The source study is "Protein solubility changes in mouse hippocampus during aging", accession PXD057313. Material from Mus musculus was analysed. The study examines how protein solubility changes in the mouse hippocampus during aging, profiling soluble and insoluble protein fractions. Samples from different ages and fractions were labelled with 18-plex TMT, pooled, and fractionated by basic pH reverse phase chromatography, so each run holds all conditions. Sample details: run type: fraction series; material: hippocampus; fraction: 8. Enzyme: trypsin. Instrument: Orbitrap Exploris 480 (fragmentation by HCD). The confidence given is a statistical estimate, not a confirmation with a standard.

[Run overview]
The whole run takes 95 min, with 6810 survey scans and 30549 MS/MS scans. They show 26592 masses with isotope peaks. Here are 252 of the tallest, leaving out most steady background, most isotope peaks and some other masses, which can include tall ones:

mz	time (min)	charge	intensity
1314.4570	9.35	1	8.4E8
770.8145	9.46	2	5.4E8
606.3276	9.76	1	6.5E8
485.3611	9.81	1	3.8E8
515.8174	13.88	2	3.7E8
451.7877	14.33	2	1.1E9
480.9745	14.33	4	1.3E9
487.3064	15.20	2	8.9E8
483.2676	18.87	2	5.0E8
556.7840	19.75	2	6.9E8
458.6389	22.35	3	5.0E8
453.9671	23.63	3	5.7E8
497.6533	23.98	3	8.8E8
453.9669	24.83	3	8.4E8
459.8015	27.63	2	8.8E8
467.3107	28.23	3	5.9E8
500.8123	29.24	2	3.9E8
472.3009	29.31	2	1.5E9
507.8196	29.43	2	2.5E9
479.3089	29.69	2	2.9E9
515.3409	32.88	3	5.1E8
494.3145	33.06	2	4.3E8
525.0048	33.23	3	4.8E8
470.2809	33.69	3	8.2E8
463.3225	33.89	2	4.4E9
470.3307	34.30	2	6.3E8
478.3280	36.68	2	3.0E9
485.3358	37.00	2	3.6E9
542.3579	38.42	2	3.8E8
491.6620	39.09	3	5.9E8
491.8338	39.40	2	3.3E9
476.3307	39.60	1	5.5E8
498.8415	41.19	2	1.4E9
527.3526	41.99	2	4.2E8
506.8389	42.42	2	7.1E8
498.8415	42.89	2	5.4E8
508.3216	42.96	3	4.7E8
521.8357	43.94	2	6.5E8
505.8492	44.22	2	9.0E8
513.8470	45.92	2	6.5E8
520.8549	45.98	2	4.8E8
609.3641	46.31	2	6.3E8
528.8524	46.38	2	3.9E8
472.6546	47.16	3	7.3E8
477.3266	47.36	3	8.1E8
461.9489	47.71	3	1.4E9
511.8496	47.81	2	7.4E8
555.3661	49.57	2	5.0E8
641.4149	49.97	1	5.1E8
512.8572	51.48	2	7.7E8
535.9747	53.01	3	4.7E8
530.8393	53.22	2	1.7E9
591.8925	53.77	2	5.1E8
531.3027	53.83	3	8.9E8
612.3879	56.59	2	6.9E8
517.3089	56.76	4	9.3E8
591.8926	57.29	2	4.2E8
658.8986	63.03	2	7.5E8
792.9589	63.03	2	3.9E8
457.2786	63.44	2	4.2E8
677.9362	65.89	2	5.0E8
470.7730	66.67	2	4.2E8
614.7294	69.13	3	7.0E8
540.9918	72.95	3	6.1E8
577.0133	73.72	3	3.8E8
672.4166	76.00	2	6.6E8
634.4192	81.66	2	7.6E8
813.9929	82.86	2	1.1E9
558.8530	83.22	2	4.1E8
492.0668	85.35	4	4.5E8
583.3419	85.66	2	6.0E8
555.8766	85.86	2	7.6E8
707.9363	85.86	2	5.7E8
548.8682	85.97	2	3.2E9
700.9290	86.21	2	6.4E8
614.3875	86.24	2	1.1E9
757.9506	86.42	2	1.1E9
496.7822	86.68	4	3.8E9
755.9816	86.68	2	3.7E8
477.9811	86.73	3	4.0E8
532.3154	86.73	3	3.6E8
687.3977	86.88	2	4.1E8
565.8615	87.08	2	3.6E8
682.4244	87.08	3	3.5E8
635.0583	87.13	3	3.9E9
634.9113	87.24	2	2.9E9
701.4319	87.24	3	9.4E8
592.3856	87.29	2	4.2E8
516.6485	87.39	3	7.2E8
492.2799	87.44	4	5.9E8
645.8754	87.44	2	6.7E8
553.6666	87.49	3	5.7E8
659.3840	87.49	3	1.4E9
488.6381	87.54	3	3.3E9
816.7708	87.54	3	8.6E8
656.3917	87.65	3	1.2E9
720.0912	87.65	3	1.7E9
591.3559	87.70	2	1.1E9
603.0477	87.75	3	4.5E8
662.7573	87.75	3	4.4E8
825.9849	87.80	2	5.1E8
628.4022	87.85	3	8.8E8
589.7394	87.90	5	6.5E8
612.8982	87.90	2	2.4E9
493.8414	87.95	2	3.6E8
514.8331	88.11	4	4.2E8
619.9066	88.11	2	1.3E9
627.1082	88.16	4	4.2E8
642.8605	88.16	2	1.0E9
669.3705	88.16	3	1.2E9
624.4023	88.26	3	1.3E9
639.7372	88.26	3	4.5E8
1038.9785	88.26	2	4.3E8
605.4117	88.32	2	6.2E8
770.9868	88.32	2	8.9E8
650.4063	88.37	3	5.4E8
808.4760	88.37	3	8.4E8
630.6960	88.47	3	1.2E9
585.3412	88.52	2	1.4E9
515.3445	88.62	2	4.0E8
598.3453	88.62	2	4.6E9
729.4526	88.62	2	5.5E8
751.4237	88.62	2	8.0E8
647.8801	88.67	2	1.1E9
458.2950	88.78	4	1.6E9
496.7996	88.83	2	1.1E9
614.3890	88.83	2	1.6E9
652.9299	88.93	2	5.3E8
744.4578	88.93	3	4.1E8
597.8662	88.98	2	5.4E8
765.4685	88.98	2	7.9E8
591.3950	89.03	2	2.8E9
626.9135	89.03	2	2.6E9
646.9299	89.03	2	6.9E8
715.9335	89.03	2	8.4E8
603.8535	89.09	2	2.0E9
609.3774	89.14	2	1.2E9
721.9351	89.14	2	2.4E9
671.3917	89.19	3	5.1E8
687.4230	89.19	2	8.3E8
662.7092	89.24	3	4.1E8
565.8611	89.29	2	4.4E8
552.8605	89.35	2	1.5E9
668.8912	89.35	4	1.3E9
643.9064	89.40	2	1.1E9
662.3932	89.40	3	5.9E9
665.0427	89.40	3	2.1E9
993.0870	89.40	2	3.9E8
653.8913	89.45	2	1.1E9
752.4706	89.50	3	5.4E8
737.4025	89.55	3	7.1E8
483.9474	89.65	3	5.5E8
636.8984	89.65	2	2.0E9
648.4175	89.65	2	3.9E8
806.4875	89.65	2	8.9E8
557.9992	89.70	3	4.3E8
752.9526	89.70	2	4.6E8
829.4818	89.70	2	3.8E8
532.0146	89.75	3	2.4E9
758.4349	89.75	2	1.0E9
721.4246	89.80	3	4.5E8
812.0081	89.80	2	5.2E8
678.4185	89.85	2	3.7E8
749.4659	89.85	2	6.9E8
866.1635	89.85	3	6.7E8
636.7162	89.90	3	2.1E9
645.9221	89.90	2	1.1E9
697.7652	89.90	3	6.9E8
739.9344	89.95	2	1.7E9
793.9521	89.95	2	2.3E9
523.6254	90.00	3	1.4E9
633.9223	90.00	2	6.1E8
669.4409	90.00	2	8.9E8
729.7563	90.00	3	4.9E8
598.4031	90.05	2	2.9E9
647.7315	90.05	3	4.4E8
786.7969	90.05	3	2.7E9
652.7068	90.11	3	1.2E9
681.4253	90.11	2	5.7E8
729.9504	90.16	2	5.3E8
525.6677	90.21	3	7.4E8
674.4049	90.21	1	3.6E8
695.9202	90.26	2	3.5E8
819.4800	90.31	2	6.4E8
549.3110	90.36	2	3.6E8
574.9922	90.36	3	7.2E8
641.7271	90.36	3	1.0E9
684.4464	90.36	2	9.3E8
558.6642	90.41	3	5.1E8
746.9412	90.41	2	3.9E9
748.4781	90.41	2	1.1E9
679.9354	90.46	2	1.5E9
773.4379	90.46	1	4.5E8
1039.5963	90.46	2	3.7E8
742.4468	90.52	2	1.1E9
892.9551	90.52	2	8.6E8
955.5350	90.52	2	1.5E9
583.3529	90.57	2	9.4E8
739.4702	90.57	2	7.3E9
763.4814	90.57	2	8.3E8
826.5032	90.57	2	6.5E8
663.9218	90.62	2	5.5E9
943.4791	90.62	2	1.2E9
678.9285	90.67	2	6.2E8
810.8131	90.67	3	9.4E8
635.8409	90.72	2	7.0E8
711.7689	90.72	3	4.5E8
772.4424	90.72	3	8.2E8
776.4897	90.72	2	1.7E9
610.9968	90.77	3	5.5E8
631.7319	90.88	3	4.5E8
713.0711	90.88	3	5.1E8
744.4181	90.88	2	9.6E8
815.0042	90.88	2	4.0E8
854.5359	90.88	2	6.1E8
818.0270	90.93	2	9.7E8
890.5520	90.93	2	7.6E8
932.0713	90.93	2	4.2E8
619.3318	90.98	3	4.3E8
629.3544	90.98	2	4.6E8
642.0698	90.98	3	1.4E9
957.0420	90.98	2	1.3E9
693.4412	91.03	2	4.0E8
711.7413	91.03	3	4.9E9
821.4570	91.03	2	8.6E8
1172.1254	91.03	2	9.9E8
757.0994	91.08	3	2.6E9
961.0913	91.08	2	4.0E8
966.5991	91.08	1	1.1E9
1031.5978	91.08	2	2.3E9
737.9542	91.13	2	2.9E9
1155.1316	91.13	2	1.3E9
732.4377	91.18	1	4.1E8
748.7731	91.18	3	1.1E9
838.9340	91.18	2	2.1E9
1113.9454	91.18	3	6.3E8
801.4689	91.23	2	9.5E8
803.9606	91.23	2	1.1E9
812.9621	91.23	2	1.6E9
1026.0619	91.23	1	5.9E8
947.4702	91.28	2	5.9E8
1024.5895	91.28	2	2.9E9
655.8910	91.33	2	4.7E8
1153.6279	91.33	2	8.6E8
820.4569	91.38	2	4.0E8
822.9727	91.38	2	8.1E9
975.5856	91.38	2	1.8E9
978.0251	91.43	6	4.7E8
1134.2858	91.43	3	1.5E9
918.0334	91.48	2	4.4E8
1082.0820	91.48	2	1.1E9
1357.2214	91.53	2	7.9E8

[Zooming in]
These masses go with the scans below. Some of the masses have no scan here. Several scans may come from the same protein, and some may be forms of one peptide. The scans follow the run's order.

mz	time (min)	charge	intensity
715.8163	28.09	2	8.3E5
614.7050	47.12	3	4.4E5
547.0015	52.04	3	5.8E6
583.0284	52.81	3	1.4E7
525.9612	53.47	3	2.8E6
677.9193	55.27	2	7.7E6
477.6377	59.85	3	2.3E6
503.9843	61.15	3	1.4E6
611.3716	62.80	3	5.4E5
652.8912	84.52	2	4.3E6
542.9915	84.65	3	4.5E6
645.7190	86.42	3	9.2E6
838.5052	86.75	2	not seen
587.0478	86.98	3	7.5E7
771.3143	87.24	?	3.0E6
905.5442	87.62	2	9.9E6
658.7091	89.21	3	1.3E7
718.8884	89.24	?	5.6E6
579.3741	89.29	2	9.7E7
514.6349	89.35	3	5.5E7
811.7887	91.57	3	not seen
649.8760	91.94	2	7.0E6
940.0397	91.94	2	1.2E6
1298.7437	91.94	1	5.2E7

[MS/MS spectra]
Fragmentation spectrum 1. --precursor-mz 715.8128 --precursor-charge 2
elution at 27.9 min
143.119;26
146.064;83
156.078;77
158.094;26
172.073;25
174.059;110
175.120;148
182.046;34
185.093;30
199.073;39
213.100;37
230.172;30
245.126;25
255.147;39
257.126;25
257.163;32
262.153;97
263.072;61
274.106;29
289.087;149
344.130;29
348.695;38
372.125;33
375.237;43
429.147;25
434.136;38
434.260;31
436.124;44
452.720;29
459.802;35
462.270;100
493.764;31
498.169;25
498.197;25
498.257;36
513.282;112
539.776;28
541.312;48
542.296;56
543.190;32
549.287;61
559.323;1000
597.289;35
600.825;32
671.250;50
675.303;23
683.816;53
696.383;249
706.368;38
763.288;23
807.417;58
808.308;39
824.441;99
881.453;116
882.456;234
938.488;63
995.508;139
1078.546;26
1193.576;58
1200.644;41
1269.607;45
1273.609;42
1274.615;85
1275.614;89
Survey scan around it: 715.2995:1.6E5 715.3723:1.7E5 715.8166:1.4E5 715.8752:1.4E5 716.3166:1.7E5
Ion assignments: 175.120 y1 +R, 262.153 y2 +S, 375.237 y3 +I, 462.270 y4 +S, 559.323 y5 +P, 696.383 y6 +H, 348.695 y6++, 824.441 y7 +Q, 938.488 y8 +N, 995.508 y9 +G, 498.257 y9++, 174.059 b1 +[Acetyl]-M, 289.087 b2 +D, 436.124 b3 +M[Oxidation], 158.094 y1-NH3, 245.126 y2-NH3, 541.312 y5-H2O, 542.296 y5-NH3, 807.417 y7-NH3, 1078.546 y10-CH4SO, 1193.576 y11-CH4SO, 372.125 b3-CH4SO, 429.147 b4-CH4SO, 543.190 b5-CH4SO, 671.250 b6-CH4SO, 808.308 b7-CH4SO, 146.064 a1, 683.816 p-CH4SO++, 172.073 int(GN), 185.093 int(PS), 263.072 int(DM[Oxidation]), 434.136 int(DM[Oxidation]GN)
Top hit: [Acetyl]-MDM[Oxidation]GNQHPSISR
Match probability: 90%
From: BAG family molecular chaperone regulator 5 (Bag5, Q8CI32)

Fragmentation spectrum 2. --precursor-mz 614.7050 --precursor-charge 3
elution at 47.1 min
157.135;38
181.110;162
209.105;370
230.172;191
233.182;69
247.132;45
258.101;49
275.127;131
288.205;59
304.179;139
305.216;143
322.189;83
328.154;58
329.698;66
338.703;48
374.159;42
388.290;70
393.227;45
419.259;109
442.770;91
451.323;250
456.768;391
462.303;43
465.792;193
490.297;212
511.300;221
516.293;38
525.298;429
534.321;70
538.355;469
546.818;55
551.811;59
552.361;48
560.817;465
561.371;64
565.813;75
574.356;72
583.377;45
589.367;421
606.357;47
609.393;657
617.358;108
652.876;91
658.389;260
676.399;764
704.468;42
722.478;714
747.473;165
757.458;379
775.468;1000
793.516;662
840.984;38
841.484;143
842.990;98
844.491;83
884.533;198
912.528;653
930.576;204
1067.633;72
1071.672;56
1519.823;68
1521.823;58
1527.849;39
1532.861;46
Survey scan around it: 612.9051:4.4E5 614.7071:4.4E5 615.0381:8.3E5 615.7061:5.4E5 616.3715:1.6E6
Ion assignments: 451.323 y1 +K[TMTpro], 538.355 y2 +S, 609.393 y3 +A, 722.478 y4 +L, 793.516 y5 +A, 930.576 y6 +H, 465.792 y6++, 1067.633 y7 +H, 534.321 y7++, 419.259 b1 +[TMTpro]-N, 490.297 b2 +A, 589.367 b3 +V, 676.399 b4 +S, 775.468 b5 +V, 912.528 b6 +H, 456.768 b6++, 525.298 b7++ +H, 560.817 b8++ +A, 617.358 b9++ +L, 652.876 b10++ +A, 704.468 y4-H2O, 658.389 b4-H2O, 757.458 b5-H2O, 516.293 b7-H2O++, 551.811 b8-H2O++, 462.303 a2, 561.371 a3, 747.473 a5, 884.533 a6, 181.110 int(HA-CO), 209.105 int(HA), 247.132 int(HH-CO), 275.127 int(HH), 322.189 int(HAL), 393.227 int(HALA), 305.216 intact tag
Top hit: [TMTpro]-NAVSVHHALASK[TMTpro]
Match probability: 99%
From: PH and SEC7 domain-containing protein 3 (Psd3, Q2PFD7)

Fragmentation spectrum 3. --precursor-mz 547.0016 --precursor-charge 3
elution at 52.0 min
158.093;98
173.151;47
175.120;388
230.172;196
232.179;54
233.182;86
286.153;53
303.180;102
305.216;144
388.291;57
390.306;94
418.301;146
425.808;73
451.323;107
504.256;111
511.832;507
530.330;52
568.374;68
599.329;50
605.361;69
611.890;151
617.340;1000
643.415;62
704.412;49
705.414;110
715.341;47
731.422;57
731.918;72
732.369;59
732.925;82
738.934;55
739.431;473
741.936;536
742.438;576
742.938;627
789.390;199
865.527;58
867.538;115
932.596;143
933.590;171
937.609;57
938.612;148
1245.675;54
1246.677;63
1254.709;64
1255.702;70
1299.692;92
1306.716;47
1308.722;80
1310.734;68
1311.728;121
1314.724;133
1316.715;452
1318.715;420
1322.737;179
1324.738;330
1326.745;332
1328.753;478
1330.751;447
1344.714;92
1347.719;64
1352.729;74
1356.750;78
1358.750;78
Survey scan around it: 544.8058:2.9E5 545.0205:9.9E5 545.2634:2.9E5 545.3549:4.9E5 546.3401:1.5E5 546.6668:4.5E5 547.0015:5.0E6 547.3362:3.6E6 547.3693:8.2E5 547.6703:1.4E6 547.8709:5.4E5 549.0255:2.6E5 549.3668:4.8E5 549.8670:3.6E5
Ion assignments: 175.120 y1 +R, 303.180 y2 +Q, 504.256 y4 +SN, 617.340 y5 +I, 732.369 y6 +D, 789.390 y7 +G, 418.301 b1 +[TMTpro]-I, 425.808 b2++ +K[TMTpro], 511.832 b4++ +GD, 568.374 b5++ +I, 611.890 b6++ +S, 158.093 y1-NH3, 286.153 y2-NH3, 599.329 y5-H2O, 715.341 y6-NH3, 390.306 a1, 605.361 int(K[TMTpro]GD), 305.216 intact tag
Top hit: [TMTpro]-IK[TMTpro]GDISNQR
Match probability: 99%
From: WASH complex subunit 2 (Washc2, Q6PGL7)

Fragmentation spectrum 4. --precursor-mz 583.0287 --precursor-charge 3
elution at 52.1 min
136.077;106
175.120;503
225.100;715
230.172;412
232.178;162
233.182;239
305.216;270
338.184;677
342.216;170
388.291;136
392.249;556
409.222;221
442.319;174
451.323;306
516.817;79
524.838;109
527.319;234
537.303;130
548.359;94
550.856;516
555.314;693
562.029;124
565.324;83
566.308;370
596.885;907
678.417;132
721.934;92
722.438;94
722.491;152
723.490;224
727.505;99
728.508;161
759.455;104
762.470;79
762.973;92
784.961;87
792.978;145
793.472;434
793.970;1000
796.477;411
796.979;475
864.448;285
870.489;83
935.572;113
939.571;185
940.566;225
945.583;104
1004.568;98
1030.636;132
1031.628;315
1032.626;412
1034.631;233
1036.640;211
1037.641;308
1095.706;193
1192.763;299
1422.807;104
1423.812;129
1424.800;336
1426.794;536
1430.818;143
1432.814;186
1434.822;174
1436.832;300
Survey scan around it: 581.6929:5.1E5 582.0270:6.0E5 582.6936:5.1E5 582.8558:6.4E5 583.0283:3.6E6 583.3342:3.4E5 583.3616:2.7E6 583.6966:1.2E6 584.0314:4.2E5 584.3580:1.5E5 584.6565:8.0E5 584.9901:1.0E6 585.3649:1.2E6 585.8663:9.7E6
Ion assignments: 451.323 y1 +K[TMTpro], 442.319 y2++ +K[TMTpro], 1095.706 y4 +PD, 548.359 y4++, 1192.763 y5 +P, 596.885 y5++, 678.417 y6++ +Y, 392.249 b1 +[TMTpro]-S, 555.314 b2 +Y, 864.448 b5 +PPD, 537.303 b2-H2O, 527.319 a2, 136.077 Y immonium, 305.216 intact tag
Top hit: [TMTpro]-SYPPDK[TMTpro]K[TMTpro]
Match probability: 98%
From: PH and SEC7 domain-containing protein 3 (Psd3, Q2PFD7)

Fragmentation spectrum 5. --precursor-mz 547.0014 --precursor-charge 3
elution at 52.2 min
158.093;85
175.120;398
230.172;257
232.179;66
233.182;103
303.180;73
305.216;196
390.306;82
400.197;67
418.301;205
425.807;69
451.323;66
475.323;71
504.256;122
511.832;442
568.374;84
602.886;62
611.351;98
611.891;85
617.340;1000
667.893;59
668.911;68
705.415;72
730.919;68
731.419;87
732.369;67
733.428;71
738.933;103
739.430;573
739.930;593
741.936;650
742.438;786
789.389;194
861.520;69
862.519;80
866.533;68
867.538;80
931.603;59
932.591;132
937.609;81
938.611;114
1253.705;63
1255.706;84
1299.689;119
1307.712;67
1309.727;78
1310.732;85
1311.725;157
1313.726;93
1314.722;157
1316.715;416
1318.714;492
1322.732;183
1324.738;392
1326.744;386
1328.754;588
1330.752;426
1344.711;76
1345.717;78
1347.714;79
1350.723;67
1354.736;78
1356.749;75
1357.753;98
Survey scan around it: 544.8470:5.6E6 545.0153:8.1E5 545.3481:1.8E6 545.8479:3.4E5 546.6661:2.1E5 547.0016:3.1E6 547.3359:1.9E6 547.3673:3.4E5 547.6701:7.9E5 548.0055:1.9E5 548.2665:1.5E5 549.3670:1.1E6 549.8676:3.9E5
Same precursor as scan 3 and at about the same time. The peaks in common include that scan's b5++, b6++, y1, y2, y4, y5, y6 and y7.
Ion assignments: 175.120 y1 +R, 303.180 y2 +Q, 504.256 y4 +SN, 617.340 y5 +I, 732.369 y6 +D, 789.389 y7 +G, 611.351 y8++ +K[TMTpro], 418.301 b1 +[TMTpro]-I, 425.807 b2++ +K[TMTpro], 511.832 b4++ +GD, 568.374 b5++ +I, 611.891 b6++ +S, 668.911 b7++ +N, 158.093 y1-NH3, 400.197 y3-NH3, 602.886 b6-H2O++, 390.306 a1, 305.216 intact tag
Top hit: [TMTpro]-IK[TMTpro]GDISNQR
Match probability: 99%
From: WASH complex subunit 2 (Washc2, Q6PGL7)

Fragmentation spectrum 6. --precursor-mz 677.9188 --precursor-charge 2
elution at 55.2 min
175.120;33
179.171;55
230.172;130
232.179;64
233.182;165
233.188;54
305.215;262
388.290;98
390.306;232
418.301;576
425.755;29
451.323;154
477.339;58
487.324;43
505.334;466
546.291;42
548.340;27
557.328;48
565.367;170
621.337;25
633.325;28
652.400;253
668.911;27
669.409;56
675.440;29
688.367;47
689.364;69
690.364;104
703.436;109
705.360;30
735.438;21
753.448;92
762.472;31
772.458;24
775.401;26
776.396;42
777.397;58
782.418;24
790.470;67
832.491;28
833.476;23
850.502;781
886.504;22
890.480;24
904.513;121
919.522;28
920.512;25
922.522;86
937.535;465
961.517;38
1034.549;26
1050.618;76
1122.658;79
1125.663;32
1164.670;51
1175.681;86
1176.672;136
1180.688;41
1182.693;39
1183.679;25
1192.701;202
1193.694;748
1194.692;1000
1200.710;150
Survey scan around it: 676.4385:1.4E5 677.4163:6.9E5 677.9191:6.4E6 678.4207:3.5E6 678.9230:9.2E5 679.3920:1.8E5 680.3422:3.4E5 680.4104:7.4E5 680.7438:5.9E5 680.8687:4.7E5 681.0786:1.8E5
Ion assignments: 451.323 y1 +K[TMTpro], 565.367 y2 +N, 652.400 y3 +S, 753.448 y4 +T, 850.502 y5 +P, 425.755 y5++, 937.535 y6 +S, 418.301 b1 +[TMTpro]-L, 505.334 b2 +S, 703.436 b4 +PT, 790.470 b5 +S, 904.513 b6 +N, 548.340 y2-NH3, 735.438 y4-H2O, 832.491 y5-H2O, 833.476 y5-NH3, 919.522 y6-H2O, 920.512 y6-NH3, 487.324 b2-H2O, 772.458 b5-H2O, 886.504 b6-H2O, 390.306 a1, 477.339 a2, 675.440 a4, 762.472 a5, 668.911 p-H2O++, 669.409 p-NH3++, 305.215 intact tag
Top hit: [TMTpro]-LSPTSNK[TMTpro]
Match probability: 99%
From: Tight junction protein 2 (Tjp2, Q9Z0U1)

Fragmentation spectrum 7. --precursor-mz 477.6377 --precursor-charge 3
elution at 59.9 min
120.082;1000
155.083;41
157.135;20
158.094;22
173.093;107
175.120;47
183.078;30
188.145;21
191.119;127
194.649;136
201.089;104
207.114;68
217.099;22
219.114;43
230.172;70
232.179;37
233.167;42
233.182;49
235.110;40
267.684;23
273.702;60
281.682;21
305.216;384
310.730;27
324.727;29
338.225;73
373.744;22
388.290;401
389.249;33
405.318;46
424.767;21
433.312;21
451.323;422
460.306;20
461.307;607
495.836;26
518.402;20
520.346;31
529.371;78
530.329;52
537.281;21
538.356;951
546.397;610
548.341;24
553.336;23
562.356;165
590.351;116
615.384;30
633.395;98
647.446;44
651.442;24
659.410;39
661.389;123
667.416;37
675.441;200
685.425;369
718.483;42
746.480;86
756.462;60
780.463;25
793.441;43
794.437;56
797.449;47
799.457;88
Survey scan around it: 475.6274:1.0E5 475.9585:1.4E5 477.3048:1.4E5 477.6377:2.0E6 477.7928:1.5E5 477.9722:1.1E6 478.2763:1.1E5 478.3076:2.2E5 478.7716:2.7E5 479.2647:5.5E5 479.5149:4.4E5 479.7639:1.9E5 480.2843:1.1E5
Ion assignments: 451.323 y1 +K[TMTpro], 538.356 y2 +S, 685.425 y3 +F, 756.462 y4 +A, 461.307 b1 +[TMTpro]-R, 562.356 b2 +T, 281.682 b2++, 675.441 b3 +I, 338.225 b3++, 746.480 b4 +A, 373.744 b4++, 520.346 y2-H2O, 667.416 y3-H2O, 433.312 a1, 647.446 a3, 718.483 a4, 120.082 F immonium
Top hit: [TMTpro]-RTIAFSK[TMTpro]
Match probability: 50%
From: Olfactory receptor (Or6c204, F6VS78), if the peptide is right

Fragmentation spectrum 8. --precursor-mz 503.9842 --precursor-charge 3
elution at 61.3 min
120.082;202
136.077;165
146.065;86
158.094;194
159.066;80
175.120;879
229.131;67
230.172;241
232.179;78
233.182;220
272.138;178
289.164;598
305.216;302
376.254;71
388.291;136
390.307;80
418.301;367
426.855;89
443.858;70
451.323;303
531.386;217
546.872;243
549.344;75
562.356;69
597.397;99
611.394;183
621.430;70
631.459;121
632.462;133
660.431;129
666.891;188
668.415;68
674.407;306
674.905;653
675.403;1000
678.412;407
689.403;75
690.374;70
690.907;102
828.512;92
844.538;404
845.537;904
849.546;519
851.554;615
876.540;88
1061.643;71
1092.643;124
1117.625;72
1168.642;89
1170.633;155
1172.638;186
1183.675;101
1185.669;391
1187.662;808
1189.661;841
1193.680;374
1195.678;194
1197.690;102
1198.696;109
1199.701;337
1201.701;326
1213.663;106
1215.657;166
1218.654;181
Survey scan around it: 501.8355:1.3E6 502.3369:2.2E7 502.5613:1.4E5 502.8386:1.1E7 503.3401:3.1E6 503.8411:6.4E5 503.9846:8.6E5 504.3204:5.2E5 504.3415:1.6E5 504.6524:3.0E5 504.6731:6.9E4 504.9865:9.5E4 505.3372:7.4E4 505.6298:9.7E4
Ion assignments: 175.120 y1 +R, 289.164 y2 +N, 1092.643 y6, 418.301 b1 +[TMTpro]-L, 531.386 b2 +L, 660.431 b3 +E, 546.872 b4++ +K[TMTpro], 611.394 b5++ +E, 668.415 b6++ +N, 158.094 y1-NH3, 272.138 y2-NH3, 390.307 a1, 305.216 intact tag
Top hit: [TMTpro]-LLEK[TMTpro]ENR
Match probability: 99%
From: Gamma-aminobutyric acid type B receptor subunit 1 (Gabbr1, Q9WV18)

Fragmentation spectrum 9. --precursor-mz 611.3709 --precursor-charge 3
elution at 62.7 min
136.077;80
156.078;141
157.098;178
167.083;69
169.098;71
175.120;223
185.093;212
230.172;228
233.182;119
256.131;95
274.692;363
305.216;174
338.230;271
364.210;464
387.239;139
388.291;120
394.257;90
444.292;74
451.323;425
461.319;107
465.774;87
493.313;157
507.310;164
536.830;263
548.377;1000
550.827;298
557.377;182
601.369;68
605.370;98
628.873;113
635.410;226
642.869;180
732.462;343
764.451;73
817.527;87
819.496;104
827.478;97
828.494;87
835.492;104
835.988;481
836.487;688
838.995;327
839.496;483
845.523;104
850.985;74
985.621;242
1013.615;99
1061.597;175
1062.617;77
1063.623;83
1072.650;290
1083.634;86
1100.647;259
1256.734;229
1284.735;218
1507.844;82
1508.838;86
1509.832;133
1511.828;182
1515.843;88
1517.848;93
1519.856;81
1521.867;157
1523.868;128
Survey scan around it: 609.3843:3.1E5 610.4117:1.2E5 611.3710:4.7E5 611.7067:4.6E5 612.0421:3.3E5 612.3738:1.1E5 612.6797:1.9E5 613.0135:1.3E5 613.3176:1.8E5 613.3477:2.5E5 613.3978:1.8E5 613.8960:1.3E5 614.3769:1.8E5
Ion assignments: 451.323 y1 +K[TMTpro], 548.377 y2 +P, 274.692 y2++, 635.410 y3 +S, 732.462 y4 +P, 819.496 y5 +S, 461.319 b1 +[TMTpro]-R, 845.523 b5, 1013.615 b7 +PA, 507.310 b7++, 1100.647 b8 +S, 550.827 b8++, 1284.735 b10 +PS, 642.869 b10++, 557.377 b2-NH3, 828.494 b5-NH3, 817.527 a5, 985.621 a7, 1072.650 a8, 1256.734 a10, 605.370 p-H2O+++, 256.131 int(SPA), 305.216 intact tag
Top hit: [TMTpro]-RLPSSPASPSPK[TMTpro]
Match probability: 99%
From: Band 4.1-like protein 1 (Epb41l1, Q9Z2H5)

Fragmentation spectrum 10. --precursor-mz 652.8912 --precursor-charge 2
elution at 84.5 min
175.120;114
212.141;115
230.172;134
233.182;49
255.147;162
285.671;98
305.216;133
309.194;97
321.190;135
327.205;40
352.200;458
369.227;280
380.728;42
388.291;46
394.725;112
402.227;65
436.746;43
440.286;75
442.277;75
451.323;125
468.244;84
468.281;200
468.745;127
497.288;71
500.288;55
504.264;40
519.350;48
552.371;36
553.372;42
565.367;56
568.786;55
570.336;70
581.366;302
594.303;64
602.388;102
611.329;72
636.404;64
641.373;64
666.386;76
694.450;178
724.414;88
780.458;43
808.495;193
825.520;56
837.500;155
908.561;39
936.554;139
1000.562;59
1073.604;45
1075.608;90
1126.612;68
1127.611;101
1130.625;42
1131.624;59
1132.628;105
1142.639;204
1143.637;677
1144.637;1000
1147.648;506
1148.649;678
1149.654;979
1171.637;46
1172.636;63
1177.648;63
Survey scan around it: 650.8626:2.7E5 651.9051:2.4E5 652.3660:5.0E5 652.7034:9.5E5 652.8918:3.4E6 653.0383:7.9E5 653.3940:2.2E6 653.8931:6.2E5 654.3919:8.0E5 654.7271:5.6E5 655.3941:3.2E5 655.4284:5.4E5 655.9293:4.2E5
Ion assignments: 175.120 y1 +R, 369.227 y3 +PP, 497.288 y4 +Q, 611.329 y5 +N, 724.414 y6 +L, 837.500 y7 +L, 468.281 b1 +[TMTpro]-Y, 581.366 b2 +L, 694.450 b3 +L, 808.495 b4 +N, 936.554 b5 +Q, 255.147 y2-NH3, 352.200 y3-NH3, 594.303 y5-NH3, 440.286 a1, 553.372 a2, 908.561 a5, 305.216 intact tag
Top hit: [TMTpro]-YLLNQPPR
Match probability: 99%
From: Long-chain fatty acid transport protein 4 (Slc27a4, Q91VE0)

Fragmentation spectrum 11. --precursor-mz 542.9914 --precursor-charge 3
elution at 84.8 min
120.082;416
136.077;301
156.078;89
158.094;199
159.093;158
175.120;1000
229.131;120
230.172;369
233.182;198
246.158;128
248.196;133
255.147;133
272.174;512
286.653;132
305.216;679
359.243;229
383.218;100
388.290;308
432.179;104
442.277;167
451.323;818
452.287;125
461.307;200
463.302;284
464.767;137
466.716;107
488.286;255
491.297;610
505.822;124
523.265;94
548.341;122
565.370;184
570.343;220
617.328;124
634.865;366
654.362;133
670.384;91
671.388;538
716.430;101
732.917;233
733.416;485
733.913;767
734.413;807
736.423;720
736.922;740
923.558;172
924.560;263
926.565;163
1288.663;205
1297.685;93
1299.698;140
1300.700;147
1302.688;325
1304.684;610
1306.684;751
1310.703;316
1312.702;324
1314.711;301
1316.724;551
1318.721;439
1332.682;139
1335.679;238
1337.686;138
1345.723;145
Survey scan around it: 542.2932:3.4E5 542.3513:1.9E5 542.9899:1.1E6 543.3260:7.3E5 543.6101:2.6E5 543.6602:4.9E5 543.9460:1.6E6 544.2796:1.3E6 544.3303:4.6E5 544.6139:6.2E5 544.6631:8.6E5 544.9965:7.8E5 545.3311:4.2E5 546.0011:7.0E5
Ion assignments: 175.120 y1 +R, 246.158 y2 +A, 359.243 y3 +L, 488.286 y4 +E, 617.328 y5 +E, 491.297 b1 +[TMTpro]-W, 505.822 b3++ +SK[TMTpro], 570.343 b4++ +E, 634.865 b5++ +E, 158.094 y1-NH3, 229.131 y2-NH3, 463.302 a1, 159.093 W immonium, 305.216 intact tag
Top hit: [TMTpro]-WSK[TMTpro]EELAR
Match probability: 99%
From: Coiled-coil domain-containing protein 85C (Ccdc85c, E9Q6B2)

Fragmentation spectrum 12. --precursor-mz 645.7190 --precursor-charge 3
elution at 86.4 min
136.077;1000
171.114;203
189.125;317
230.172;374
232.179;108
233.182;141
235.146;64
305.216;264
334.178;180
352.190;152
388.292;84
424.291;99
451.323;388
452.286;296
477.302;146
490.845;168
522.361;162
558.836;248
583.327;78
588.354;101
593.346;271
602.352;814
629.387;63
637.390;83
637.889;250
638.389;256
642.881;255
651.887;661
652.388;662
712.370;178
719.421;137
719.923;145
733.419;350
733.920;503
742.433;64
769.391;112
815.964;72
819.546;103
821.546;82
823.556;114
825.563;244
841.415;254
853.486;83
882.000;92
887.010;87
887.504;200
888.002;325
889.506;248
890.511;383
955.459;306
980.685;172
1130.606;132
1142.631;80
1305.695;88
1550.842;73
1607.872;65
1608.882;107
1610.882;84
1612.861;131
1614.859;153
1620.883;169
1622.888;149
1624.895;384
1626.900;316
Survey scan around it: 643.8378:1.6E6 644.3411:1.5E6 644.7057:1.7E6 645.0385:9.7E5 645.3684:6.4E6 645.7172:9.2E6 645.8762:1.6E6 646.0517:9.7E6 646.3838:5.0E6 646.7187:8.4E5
Ion assignments: 451.323 y1 +K[TMTpro], 980.685 y3 +PK[TMTpro], 490.845 y3++, 742.433 y7++, 452.286 b1 +[TMTpro]-F, 583.327 b2 +M, 712.370 b3 +E, 841.415 b4 +E, 955.459 b5 +N, 733.419 y7-H2O++, 733.920 y7-NH3++, 424.291 a1, 305.216 intact tag
Top hit: [TMTpro]-FMEENPK[TMTpro]K[TMTpro]
Match probability: 98%
From: Solute carrier family 35 member G2 (Slc35g2, D3YVE8)

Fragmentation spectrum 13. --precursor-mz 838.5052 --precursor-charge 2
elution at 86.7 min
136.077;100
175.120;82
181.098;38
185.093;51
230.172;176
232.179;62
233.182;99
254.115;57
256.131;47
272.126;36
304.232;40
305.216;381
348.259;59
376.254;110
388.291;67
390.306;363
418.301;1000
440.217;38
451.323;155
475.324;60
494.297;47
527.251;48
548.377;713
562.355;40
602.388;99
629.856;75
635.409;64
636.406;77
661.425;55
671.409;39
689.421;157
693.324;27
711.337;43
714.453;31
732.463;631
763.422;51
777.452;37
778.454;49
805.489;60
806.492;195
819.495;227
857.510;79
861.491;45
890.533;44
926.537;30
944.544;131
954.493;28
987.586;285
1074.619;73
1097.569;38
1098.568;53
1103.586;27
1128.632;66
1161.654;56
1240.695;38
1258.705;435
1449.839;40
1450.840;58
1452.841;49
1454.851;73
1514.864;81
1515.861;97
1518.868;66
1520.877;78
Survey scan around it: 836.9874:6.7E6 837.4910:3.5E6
Compared with scan 9, this peptide measures about 156.10 Da lighter. Shared peaks include that scan's y1, y2, y3, y4 and y5. Shifted by that mass: that scan's b5 to 689.421 (b4 here), b7 to 857.510 (b6 here), b8 to 944.544 (b7 here), b10 to 1128.632 (b9 here).
Ion assignments: 451.323 y1 +K[TMTpro], 548.377 y2 +P, 635.409 y3 +S, 732.463 y4 +P, 819.495 y5 +S, 890.533 y6 +A, 987.586 y7 +P, 494.297 y7++, 1074.619 y8 +S, 1161.654 y9 +S, 1258.705 y10 +P, 629.856 y10++, 418.301 b1 +[TMTpro]-L, 602.388 b3 +PS, 689.421 b4 +S, 857.510 b6 +PA, 944.544 b7 +S, 1128.632 b9 +PS, 714.453 y4-H2O, 1240.695 y10-H2O, 671.409 b4-H2O, 926.537 b7-H2O, 390.306 a1, 661.425 a4, 185.093 int(PS), 254.115 int(PSS-H2O), 256.131 int(SPA), 272.126 int(PSS), 440.217 int(PSSPA), 527.251 int(PSSPAS), 305.216 intact tag
Top hit: [TMTpro]-LPSSPASPSPK[TMTpro]
Match probability: 99%
From: Band 4.1-like protein 1 (Epb41l1, Q9Z2H5)

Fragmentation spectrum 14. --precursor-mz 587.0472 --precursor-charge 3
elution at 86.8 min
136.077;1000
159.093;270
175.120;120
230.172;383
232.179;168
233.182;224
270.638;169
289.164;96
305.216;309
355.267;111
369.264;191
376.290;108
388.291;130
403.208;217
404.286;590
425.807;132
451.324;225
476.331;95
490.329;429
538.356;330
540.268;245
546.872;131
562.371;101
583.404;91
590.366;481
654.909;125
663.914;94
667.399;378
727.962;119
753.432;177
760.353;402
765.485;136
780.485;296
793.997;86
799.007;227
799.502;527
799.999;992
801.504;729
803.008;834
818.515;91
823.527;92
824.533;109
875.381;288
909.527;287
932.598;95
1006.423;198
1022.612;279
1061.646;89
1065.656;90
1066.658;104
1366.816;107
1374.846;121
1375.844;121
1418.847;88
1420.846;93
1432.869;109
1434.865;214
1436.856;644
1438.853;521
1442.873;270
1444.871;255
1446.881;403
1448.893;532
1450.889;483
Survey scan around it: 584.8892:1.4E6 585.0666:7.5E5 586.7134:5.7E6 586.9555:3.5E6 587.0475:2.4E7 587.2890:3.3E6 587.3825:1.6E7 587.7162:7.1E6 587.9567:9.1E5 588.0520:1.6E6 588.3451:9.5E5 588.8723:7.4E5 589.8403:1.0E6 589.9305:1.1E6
Ion assignments: 451.324 y1 +K[TMTpro], 538.356 y2 +S, 667.399 y3 +E, 780.485 y4 +L, 909.527 y5 +E, 1022.612 y6 +L, 369.264 b1++ +[TMTpro]-K[TMTpro], 425.807 b2++ +L, 490.329 b3++ +E, 546.872 b4++ +L, 654.909 b6++ +ES, 305.216 intact tag
Top hit: [TMTpro]-K[TMTpro]LELESK[TMTpro]
Match probability: 99%
From: Ryanodine receptor 2 (Ryr2, E9Q401) (or a close relative)
Another precursor seems to contribute: [TMTpro]-VWYMDGYHNNR [z=3] - 175.120 y1, 289.164 y2, 403.208 y3, 540.268 y4, 590.366 b2, 753.432 b3, 760.353 y6, 875.381 y7, 1006.423 y8

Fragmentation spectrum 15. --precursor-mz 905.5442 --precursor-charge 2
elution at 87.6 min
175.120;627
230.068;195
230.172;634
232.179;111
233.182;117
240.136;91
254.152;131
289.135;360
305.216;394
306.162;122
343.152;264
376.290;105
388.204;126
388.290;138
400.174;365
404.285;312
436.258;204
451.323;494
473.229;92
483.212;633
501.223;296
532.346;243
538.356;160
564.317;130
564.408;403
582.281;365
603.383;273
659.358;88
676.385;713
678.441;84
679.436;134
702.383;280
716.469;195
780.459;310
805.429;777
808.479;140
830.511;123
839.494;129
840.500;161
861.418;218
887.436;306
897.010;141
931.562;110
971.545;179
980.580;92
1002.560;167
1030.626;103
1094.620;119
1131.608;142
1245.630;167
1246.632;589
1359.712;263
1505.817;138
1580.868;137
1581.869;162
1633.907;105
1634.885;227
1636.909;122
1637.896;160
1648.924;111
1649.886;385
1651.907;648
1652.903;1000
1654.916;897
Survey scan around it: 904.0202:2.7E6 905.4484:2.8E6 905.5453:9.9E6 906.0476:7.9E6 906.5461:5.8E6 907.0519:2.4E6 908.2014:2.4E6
Ion assignments: 451.323 y1 +K[TMTpro], 538.356 y2 +S, 780.459 y4 +NQ, 980.580 y6 +TV, 1094.620 y7 +N, 404.285 b1 +[TMTpro]-V, 532.346 b2 +Q, 603.383 b3 +A, 716.469 b4 +L, 830.511 b5 +N, 931.562 b6 +T, 1030.626 b7 +V, 376.290 a1, 305.216 intact tag
Top hit: [TMTpro]-VQALNTVNQSK[TMTpro]
Match probability: 99%
From: SH3 and PX domain-containing protein 2A (Sh3pxd2a, O89032)

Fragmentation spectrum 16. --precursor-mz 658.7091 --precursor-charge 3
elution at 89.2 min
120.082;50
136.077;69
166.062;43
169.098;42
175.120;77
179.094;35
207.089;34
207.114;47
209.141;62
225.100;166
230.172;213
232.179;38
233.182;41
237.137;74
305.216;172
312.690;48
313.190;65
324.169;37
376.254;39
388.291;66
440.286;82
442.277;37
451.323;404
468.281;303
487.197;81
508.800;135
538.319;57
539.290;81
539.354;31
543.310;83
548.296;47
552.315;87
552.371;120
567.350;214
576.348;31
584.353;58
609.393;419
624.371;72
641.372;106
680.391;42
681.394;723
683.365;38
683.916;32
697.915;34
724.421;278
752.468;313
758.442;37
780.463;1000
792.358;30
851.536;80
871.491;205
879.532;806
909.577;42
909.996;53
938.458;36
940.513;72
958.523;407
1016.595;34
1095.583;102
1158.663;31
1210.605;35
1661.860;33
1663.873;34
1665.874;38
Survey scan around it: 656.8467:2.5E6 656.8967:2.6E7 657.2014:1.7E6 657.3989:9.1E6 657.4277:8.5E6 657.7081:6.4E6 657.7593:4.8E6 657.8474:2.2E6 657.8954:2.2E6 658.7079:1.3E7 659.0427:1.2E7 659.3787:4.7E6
Ion assignments: 451.323 y1 +K[TMTpro], 552.371 y2 +T, 609.393 y3 +G, 724.421 y4 +D, 871.491 y5 +F, 958.523 y6 +S, 1095.583 y7 +H, 548.296 y7++, 468.281 b1 +[TMTpro]-Y, 567.350 b2 +V, 624.371 b3 +G, 681.394 b4 +G, 780.463 b5 +V, 879.532 b6 +V, 1016.595 b7 +H, 508.800 b7++, 552.315 b8++ +S, 683.365 b10++ +FD, 940.513 y6-H2O, 539.290 y7-H2O++, 543.310 b8-H2O++, 440.286 a1, 539.354 a2, 752.468 a5, 851.536 a6, 207.089 int(HS-H2O), 209.141 int(VH-CO), 225.100 int(HS), 237.137 int(VH), 313.190 int(VGGV), 324.169 int(VHS), 487.197 int(HSFD), 120.082 F immonium, 136.077 Y immonium, 305.216 intact tag
Top hit: [TMTpro]-YVGGVVHSFDGTK[TMTpro]
Match probability: 99%
From: Deoxyribonuclease TATDN1 (Tatdn1, Q6P8M1)

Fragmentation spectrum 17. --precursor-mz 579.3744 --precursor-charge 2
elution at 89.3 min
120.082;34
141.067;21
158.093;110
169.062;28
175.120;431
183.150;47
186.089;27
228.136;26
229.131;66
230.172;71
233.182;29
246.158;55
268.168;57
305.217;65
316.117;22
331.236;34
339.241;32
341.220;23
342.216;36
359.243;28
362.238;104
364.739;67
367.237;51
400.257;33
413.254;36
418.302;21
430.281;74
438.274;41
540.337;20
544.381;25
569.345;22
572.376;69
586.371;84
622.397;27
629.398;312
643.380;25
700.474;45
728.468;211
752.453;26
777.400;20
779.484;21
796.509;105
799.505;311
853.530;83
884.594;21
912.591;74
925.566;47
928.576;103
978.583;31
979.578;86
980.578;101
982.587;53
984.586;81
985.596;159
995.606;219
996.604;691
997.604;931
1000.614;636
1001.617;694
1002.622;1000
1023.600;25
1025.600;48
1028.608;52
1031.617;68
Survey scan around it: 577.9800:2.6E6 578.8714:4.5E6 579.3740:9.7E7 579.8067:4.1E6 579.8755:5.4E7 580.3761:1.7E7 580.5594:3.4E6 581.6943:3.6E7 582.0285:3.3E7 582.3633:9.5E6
Ion assignments: 175.120 y1 +R, 246.158 y2 +A, 359.243 y3 +L, 430.281 y4 +A, 586.371 y6 +GV, 796.509 y8 +PL, 362.238 b1 +[TMTpro]-G, 572.376 b3 +PL, 629.398 b4 +G, 728.468 b5 +V, 799.505 b6 +A, 912.591 b7 +L, 158.093 y1-NH3, 229.131 y2-NH3, 342.216 y3-NH3, 413.254 y4-NH3, 569.345 y6-NH3, 779.484 y8-NH3, 544.381 a3, 700.474 a5, 884.594 a7, 228.136 int(GVA), 268.168 int(PLG), 341.220 int(LGVA), 367.237 int(PLGV), 438.274 int(PLGVA), 305.217 intact tag
Top hit: [TMTpro]-GPLGVALAR
Match probability: 99%
From: Inactive phospholipase C-like protein 2 (Plcl2, Q8K394)

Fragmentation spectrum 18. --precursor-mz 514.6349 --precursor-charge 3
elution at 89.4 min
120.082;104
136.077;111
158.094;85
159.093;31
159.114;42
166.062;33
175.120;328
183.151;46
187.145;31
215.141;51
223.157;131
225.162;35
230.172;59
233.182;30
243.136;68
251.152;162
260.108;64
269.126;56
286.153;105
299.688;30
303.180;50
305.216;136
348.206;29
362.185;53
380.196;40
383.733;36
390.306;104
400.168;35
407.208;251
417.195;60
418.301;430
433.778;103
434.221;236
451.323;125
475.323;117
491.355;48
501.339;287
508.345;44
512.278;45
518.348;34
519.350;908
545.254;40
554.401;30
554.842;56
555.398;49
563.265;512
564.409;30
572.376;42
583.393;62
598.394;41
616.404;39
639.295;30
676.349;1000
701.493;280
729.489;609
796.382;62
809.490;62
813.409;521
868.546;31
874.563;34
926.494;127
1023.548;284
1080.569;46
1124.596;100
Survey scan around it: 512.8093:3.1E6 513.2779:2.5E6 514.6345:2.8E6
Ion assignments: 175.120 y1 +R, 303.180 y2 +Q, 434.221 y3 +M, 563.265 y4 +E, 676.349 y5 +L, 813.409 y6 +H, 407.208 y6++, 926.494 y7 +L, 1023.548 y8 +P, 512.278 y8++, 1124.596 y9 +T, 418.301 b1 +[TMTpro]-L, 519.350 b2 +T, 616.404 b3 +P, 729.489 b4 +L, 433.778 b5++ +H, 554.842 b7++ +LE, 158.094 y1-NH3, 286.153 y2-NH3, 417.195 y3-NH3, 545.254 y4-H2O, 796.382 y6-NH3, 501.339 b2-H2O, 598.394 b3-H2O, 390.306 a1, 491.355 a2, 701.493 a4, 215.141 int(LE-CO), 223.157 int(LH-CO), 243.136 int(LE), 251.152 int(LH), 260.108 int(MQ), 348.206 int(PLH), 362.185 int(HLE-H2O), 380.196 int(HLE), 305.216 intact tag
Top hit: [TMTpro]-LTPLHLEMQR
Match probability: 99%
From: Cell cycle and apoptosis regulator protein 2 (Ccar2, Q8VDP4)

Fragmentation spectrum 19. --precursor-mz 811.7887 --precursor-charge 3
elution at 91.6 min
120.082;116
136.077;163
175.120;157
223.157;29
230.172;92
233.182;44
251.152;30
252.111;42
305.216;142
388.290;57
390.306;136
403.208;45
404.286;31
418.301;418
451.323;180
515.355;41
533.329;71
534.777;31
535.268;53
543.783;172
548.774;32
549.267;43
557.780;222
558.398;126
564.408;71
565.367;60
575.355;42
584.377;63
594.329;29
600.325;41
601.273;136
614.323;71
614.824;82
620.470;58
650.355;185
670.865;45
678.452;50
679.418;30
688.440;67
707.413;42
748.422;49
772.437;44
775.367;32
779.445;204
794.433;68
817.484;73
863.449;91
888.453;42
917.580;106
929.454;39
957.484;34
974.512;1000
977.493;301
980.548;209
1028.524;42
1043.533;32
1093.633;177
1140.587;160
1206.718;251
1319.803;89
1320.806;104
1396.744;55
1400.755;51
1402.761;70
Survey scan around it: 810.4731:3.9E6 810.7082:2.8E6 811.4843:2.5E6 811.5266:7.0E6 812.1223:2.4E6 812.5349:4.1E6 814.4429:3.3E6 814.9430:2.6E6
Ion assignments: 175.120 y1 +R, 575.355 y5, 688.440 y6 +L, 817.484 y7 +E, 980.548 y8 +Y, 1093.633 y9 +L, 1206.718 y10 +L, 1319.803 y11 +L, 418.301 b1 +[TMTpro]-L, 533.329 b2 +D, 748.422 b5 +TGG, 863.449 b6 +D, 977.493 b7 +N, 557.780 b8++ +H, 614.323 b9++ +L, 670.865 b10++ +L, 548.774 b8-H2O++, 549.267 b8-NH3++, 390.306 a1, 136.077 Y immonium, 305.216 intact tag, 614.824 b9++ iso1, 1320.806 y11 iso1
Top hit: [TMTpro]-LDTGGDNHLLLYELSSIIR
Match probability: 99%
From: cAMP and cAMP-inhibited cGMP 3',5'-cyclic phosphodiesterase 10A (Pde10a, Q8CA95)

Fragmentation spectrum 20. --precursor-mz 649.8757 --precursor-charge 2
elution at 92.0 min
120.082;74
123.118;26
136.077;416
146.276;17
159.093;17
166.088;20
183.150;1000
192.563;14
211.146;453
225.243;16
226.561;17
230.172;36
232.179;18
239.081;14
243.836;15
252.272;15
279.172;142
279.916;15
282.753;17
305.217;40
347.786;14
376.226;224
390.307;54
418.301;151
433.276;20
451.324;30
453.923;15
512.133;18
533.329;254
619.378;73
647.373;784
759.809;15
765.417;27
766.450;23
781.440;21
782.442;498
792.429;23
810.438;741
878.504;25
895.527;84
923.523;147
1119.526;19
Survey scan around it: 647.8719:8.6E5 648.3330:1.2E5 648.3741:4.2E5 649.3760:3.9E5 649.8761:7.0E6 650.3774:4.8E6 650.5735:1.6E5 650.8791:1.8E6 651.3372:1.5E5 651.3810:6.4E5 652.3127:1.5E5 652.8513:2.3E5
Ion assignments: 166.088 y1 +F, 279.172 y2 +I, 376.226 y3 +P, 418.301 b1 +[TMTpro]-I, 533.329 b2 +D, 647.373 b3 +N, 810.438 b4 +Y, 923.523 b5 +I, 792.429 b4-H2O, 390.307 a1, 619.378 a3, 782.442 a4, 895.527 a5, 183.150 int(IP-CO), 211.146 int(IP), 120.082 F immonium, 136.077 Y immonium, 305.217 intact tag
Top hit: [TMTpro]-IDNYIPIF
Match probability: 95%
From: V-type proton ATPase subunit d 1 (Atp6v0d1, P51863)

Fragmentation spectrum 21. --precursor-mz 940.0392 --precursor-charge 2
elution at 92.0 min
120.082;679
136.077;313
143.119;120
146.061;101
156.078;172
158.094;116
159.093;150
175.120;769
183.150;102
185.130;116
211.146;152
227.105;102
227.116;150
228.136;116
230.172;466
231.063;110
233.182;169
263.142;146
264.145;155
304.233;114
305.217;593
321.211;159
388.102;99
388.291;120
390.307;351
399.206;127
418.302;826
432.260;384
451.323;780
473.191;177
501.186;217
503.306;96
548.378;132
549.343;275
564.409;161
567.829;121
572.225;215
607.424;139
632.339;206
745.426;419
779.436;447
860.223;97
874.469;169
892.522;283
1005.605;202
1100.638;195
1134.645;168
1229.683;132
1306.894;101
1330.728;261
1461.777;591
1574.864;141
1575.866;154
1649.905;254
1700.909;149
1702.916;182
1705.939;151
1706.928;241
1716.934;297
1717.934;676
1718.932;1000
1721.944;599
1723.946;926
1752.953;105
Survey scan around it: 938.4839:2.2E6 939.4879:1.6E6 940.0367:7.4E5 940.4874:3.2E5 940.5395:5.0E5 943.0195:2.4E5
Ion assignments: 175.120 y1 +R, 432.260 y4 +SGI, 632.339 y6 +AE, 745.426 y7 +L, 874.469 y8 +E, 1100.638 y10 +II, 1229.683 y11 +E, 1330.728 y12 +T, 1461.777 y13 +M, 418.302 b1 +[TMTpro]-L, 549.343 b2 +M, 779.436 b4 +TE, 892.522 b5 +I, 1005.605 b6 +I, 1134.645 b7 +E, 158.094 y1-NH3, 390.307 a1, 305.217 intact tag
Top hit: [TMTpro]-LMTEIIELAESGIR
Match probability: 99%
From: Ryanodine receptor 2 (Ryr2, E9Q401)

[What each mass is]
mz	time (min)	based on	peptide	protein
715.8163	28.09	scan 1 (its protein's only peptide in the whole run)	[Acetyl]-MDM[Oxidation]GNQHPSISR	Bag5 (rests on one peptide)
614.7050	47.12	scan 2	[TMTpro]-NAVSVHHALASK[TMTpro]	Psd3
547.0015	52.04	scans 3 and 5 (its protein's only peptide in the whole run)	[TMTpro]-IK[TMTpro]GDISNQR	Washc2 (rests on one peptide)
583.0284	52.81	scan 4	[TMTpro]-SYPPDK[TMTpro]K[TMTpro]	Psd3
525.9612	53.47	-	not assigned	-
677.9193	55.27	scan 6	[TMTpro]-LSPTSNK[TMTpro]	Tjp2
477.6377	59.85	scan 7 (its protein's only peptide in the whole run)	[TMTpro]-RTIAFSK[TMTpro] (only a guess)	Or6c204, if the peptide is right (rests on one peptide)
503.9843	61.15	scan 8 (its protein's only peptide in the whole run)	[TMTpro]-LLEK[TMTpro]ENR	Gabbr1 (rests on one peptide)
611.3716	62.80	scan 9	[TMTpro]-RLPSSPASPSPK[TMTpro]	Epb41l1
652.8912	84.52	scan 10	[TMTpro]-YLLNQPPR	Slc27a4
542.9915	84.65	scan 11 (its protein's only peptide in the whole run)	[TMTpro]-WSK[TMTpro]EELAR	Ccdc85c (rests on one peptide)
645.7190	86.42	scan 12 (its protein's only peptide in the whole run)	[TMTpro]-FMEENPK[TMTpro]K[TMTpro]	Slc35g2 (rests on one peptide)
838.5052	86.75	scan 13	[TMTpro]-LPSSPASPSPK[TMTpro]	Epb41l1
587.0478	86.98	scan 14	[TMTpro]-K[TMTpro]LELESK[TMTpro]	Ryr2 (or a close relative)
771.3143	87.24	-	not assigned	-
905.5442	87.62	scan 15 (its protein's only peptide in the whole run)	[TMTpro]-VQALNTVNQSK[TMTpro]	Sh3pxd2a (rests on one peptide)
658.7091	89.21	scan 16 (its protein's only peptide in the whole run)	[TMTpro]-YVGGVVHSFDGTK[TMTpro]	Tatdn1 (rests on one peptide)
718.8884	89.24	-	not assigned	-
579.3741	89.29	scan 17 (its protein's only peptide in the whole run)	[TMTpro]-GPLGVALAR	Plcl2 (rests on one peptide)
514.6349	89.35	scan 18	[TMTpro]-LTPLHLEMQR	Ccar2
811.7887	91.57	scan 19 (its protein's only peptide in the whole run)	[TMTpro]-LDTGGDNHLLLYELSSIIR	Pde10a (rests on one peptide)
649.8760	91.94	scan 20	[TMTpro]-IDNYIPIF	Atp6v0d1
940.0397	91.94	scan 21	[TMTpro]-LMTEIIELAESGIR	Ryr2
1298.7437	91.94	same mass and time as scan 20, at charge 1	[TMTpro]-IDNYIPIF	Atp6v0d1

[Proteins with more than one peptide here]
- Scans 2 and 4: 2 peptides of PH and SEC7 domain-containing protein 3 (Psd3, Q2PFD7). These scans cover residues 833-844 and 941-947 of its 1037 residues.
- Scans 9 and 13: 2 peptides of Band 4.1-like protein 1 (Epb41l1, Q9Z2H5). These scans cover residues 537-548 of its 879 residues.
- Scans 14 and 21: 2 peptides of Ryanodine receptor 2 (Ryr2, E9Q401). These scans cover residues 2856-2862 and 3213-3226 of its 4966 residues. 1 of the peptides could also come from a close relative.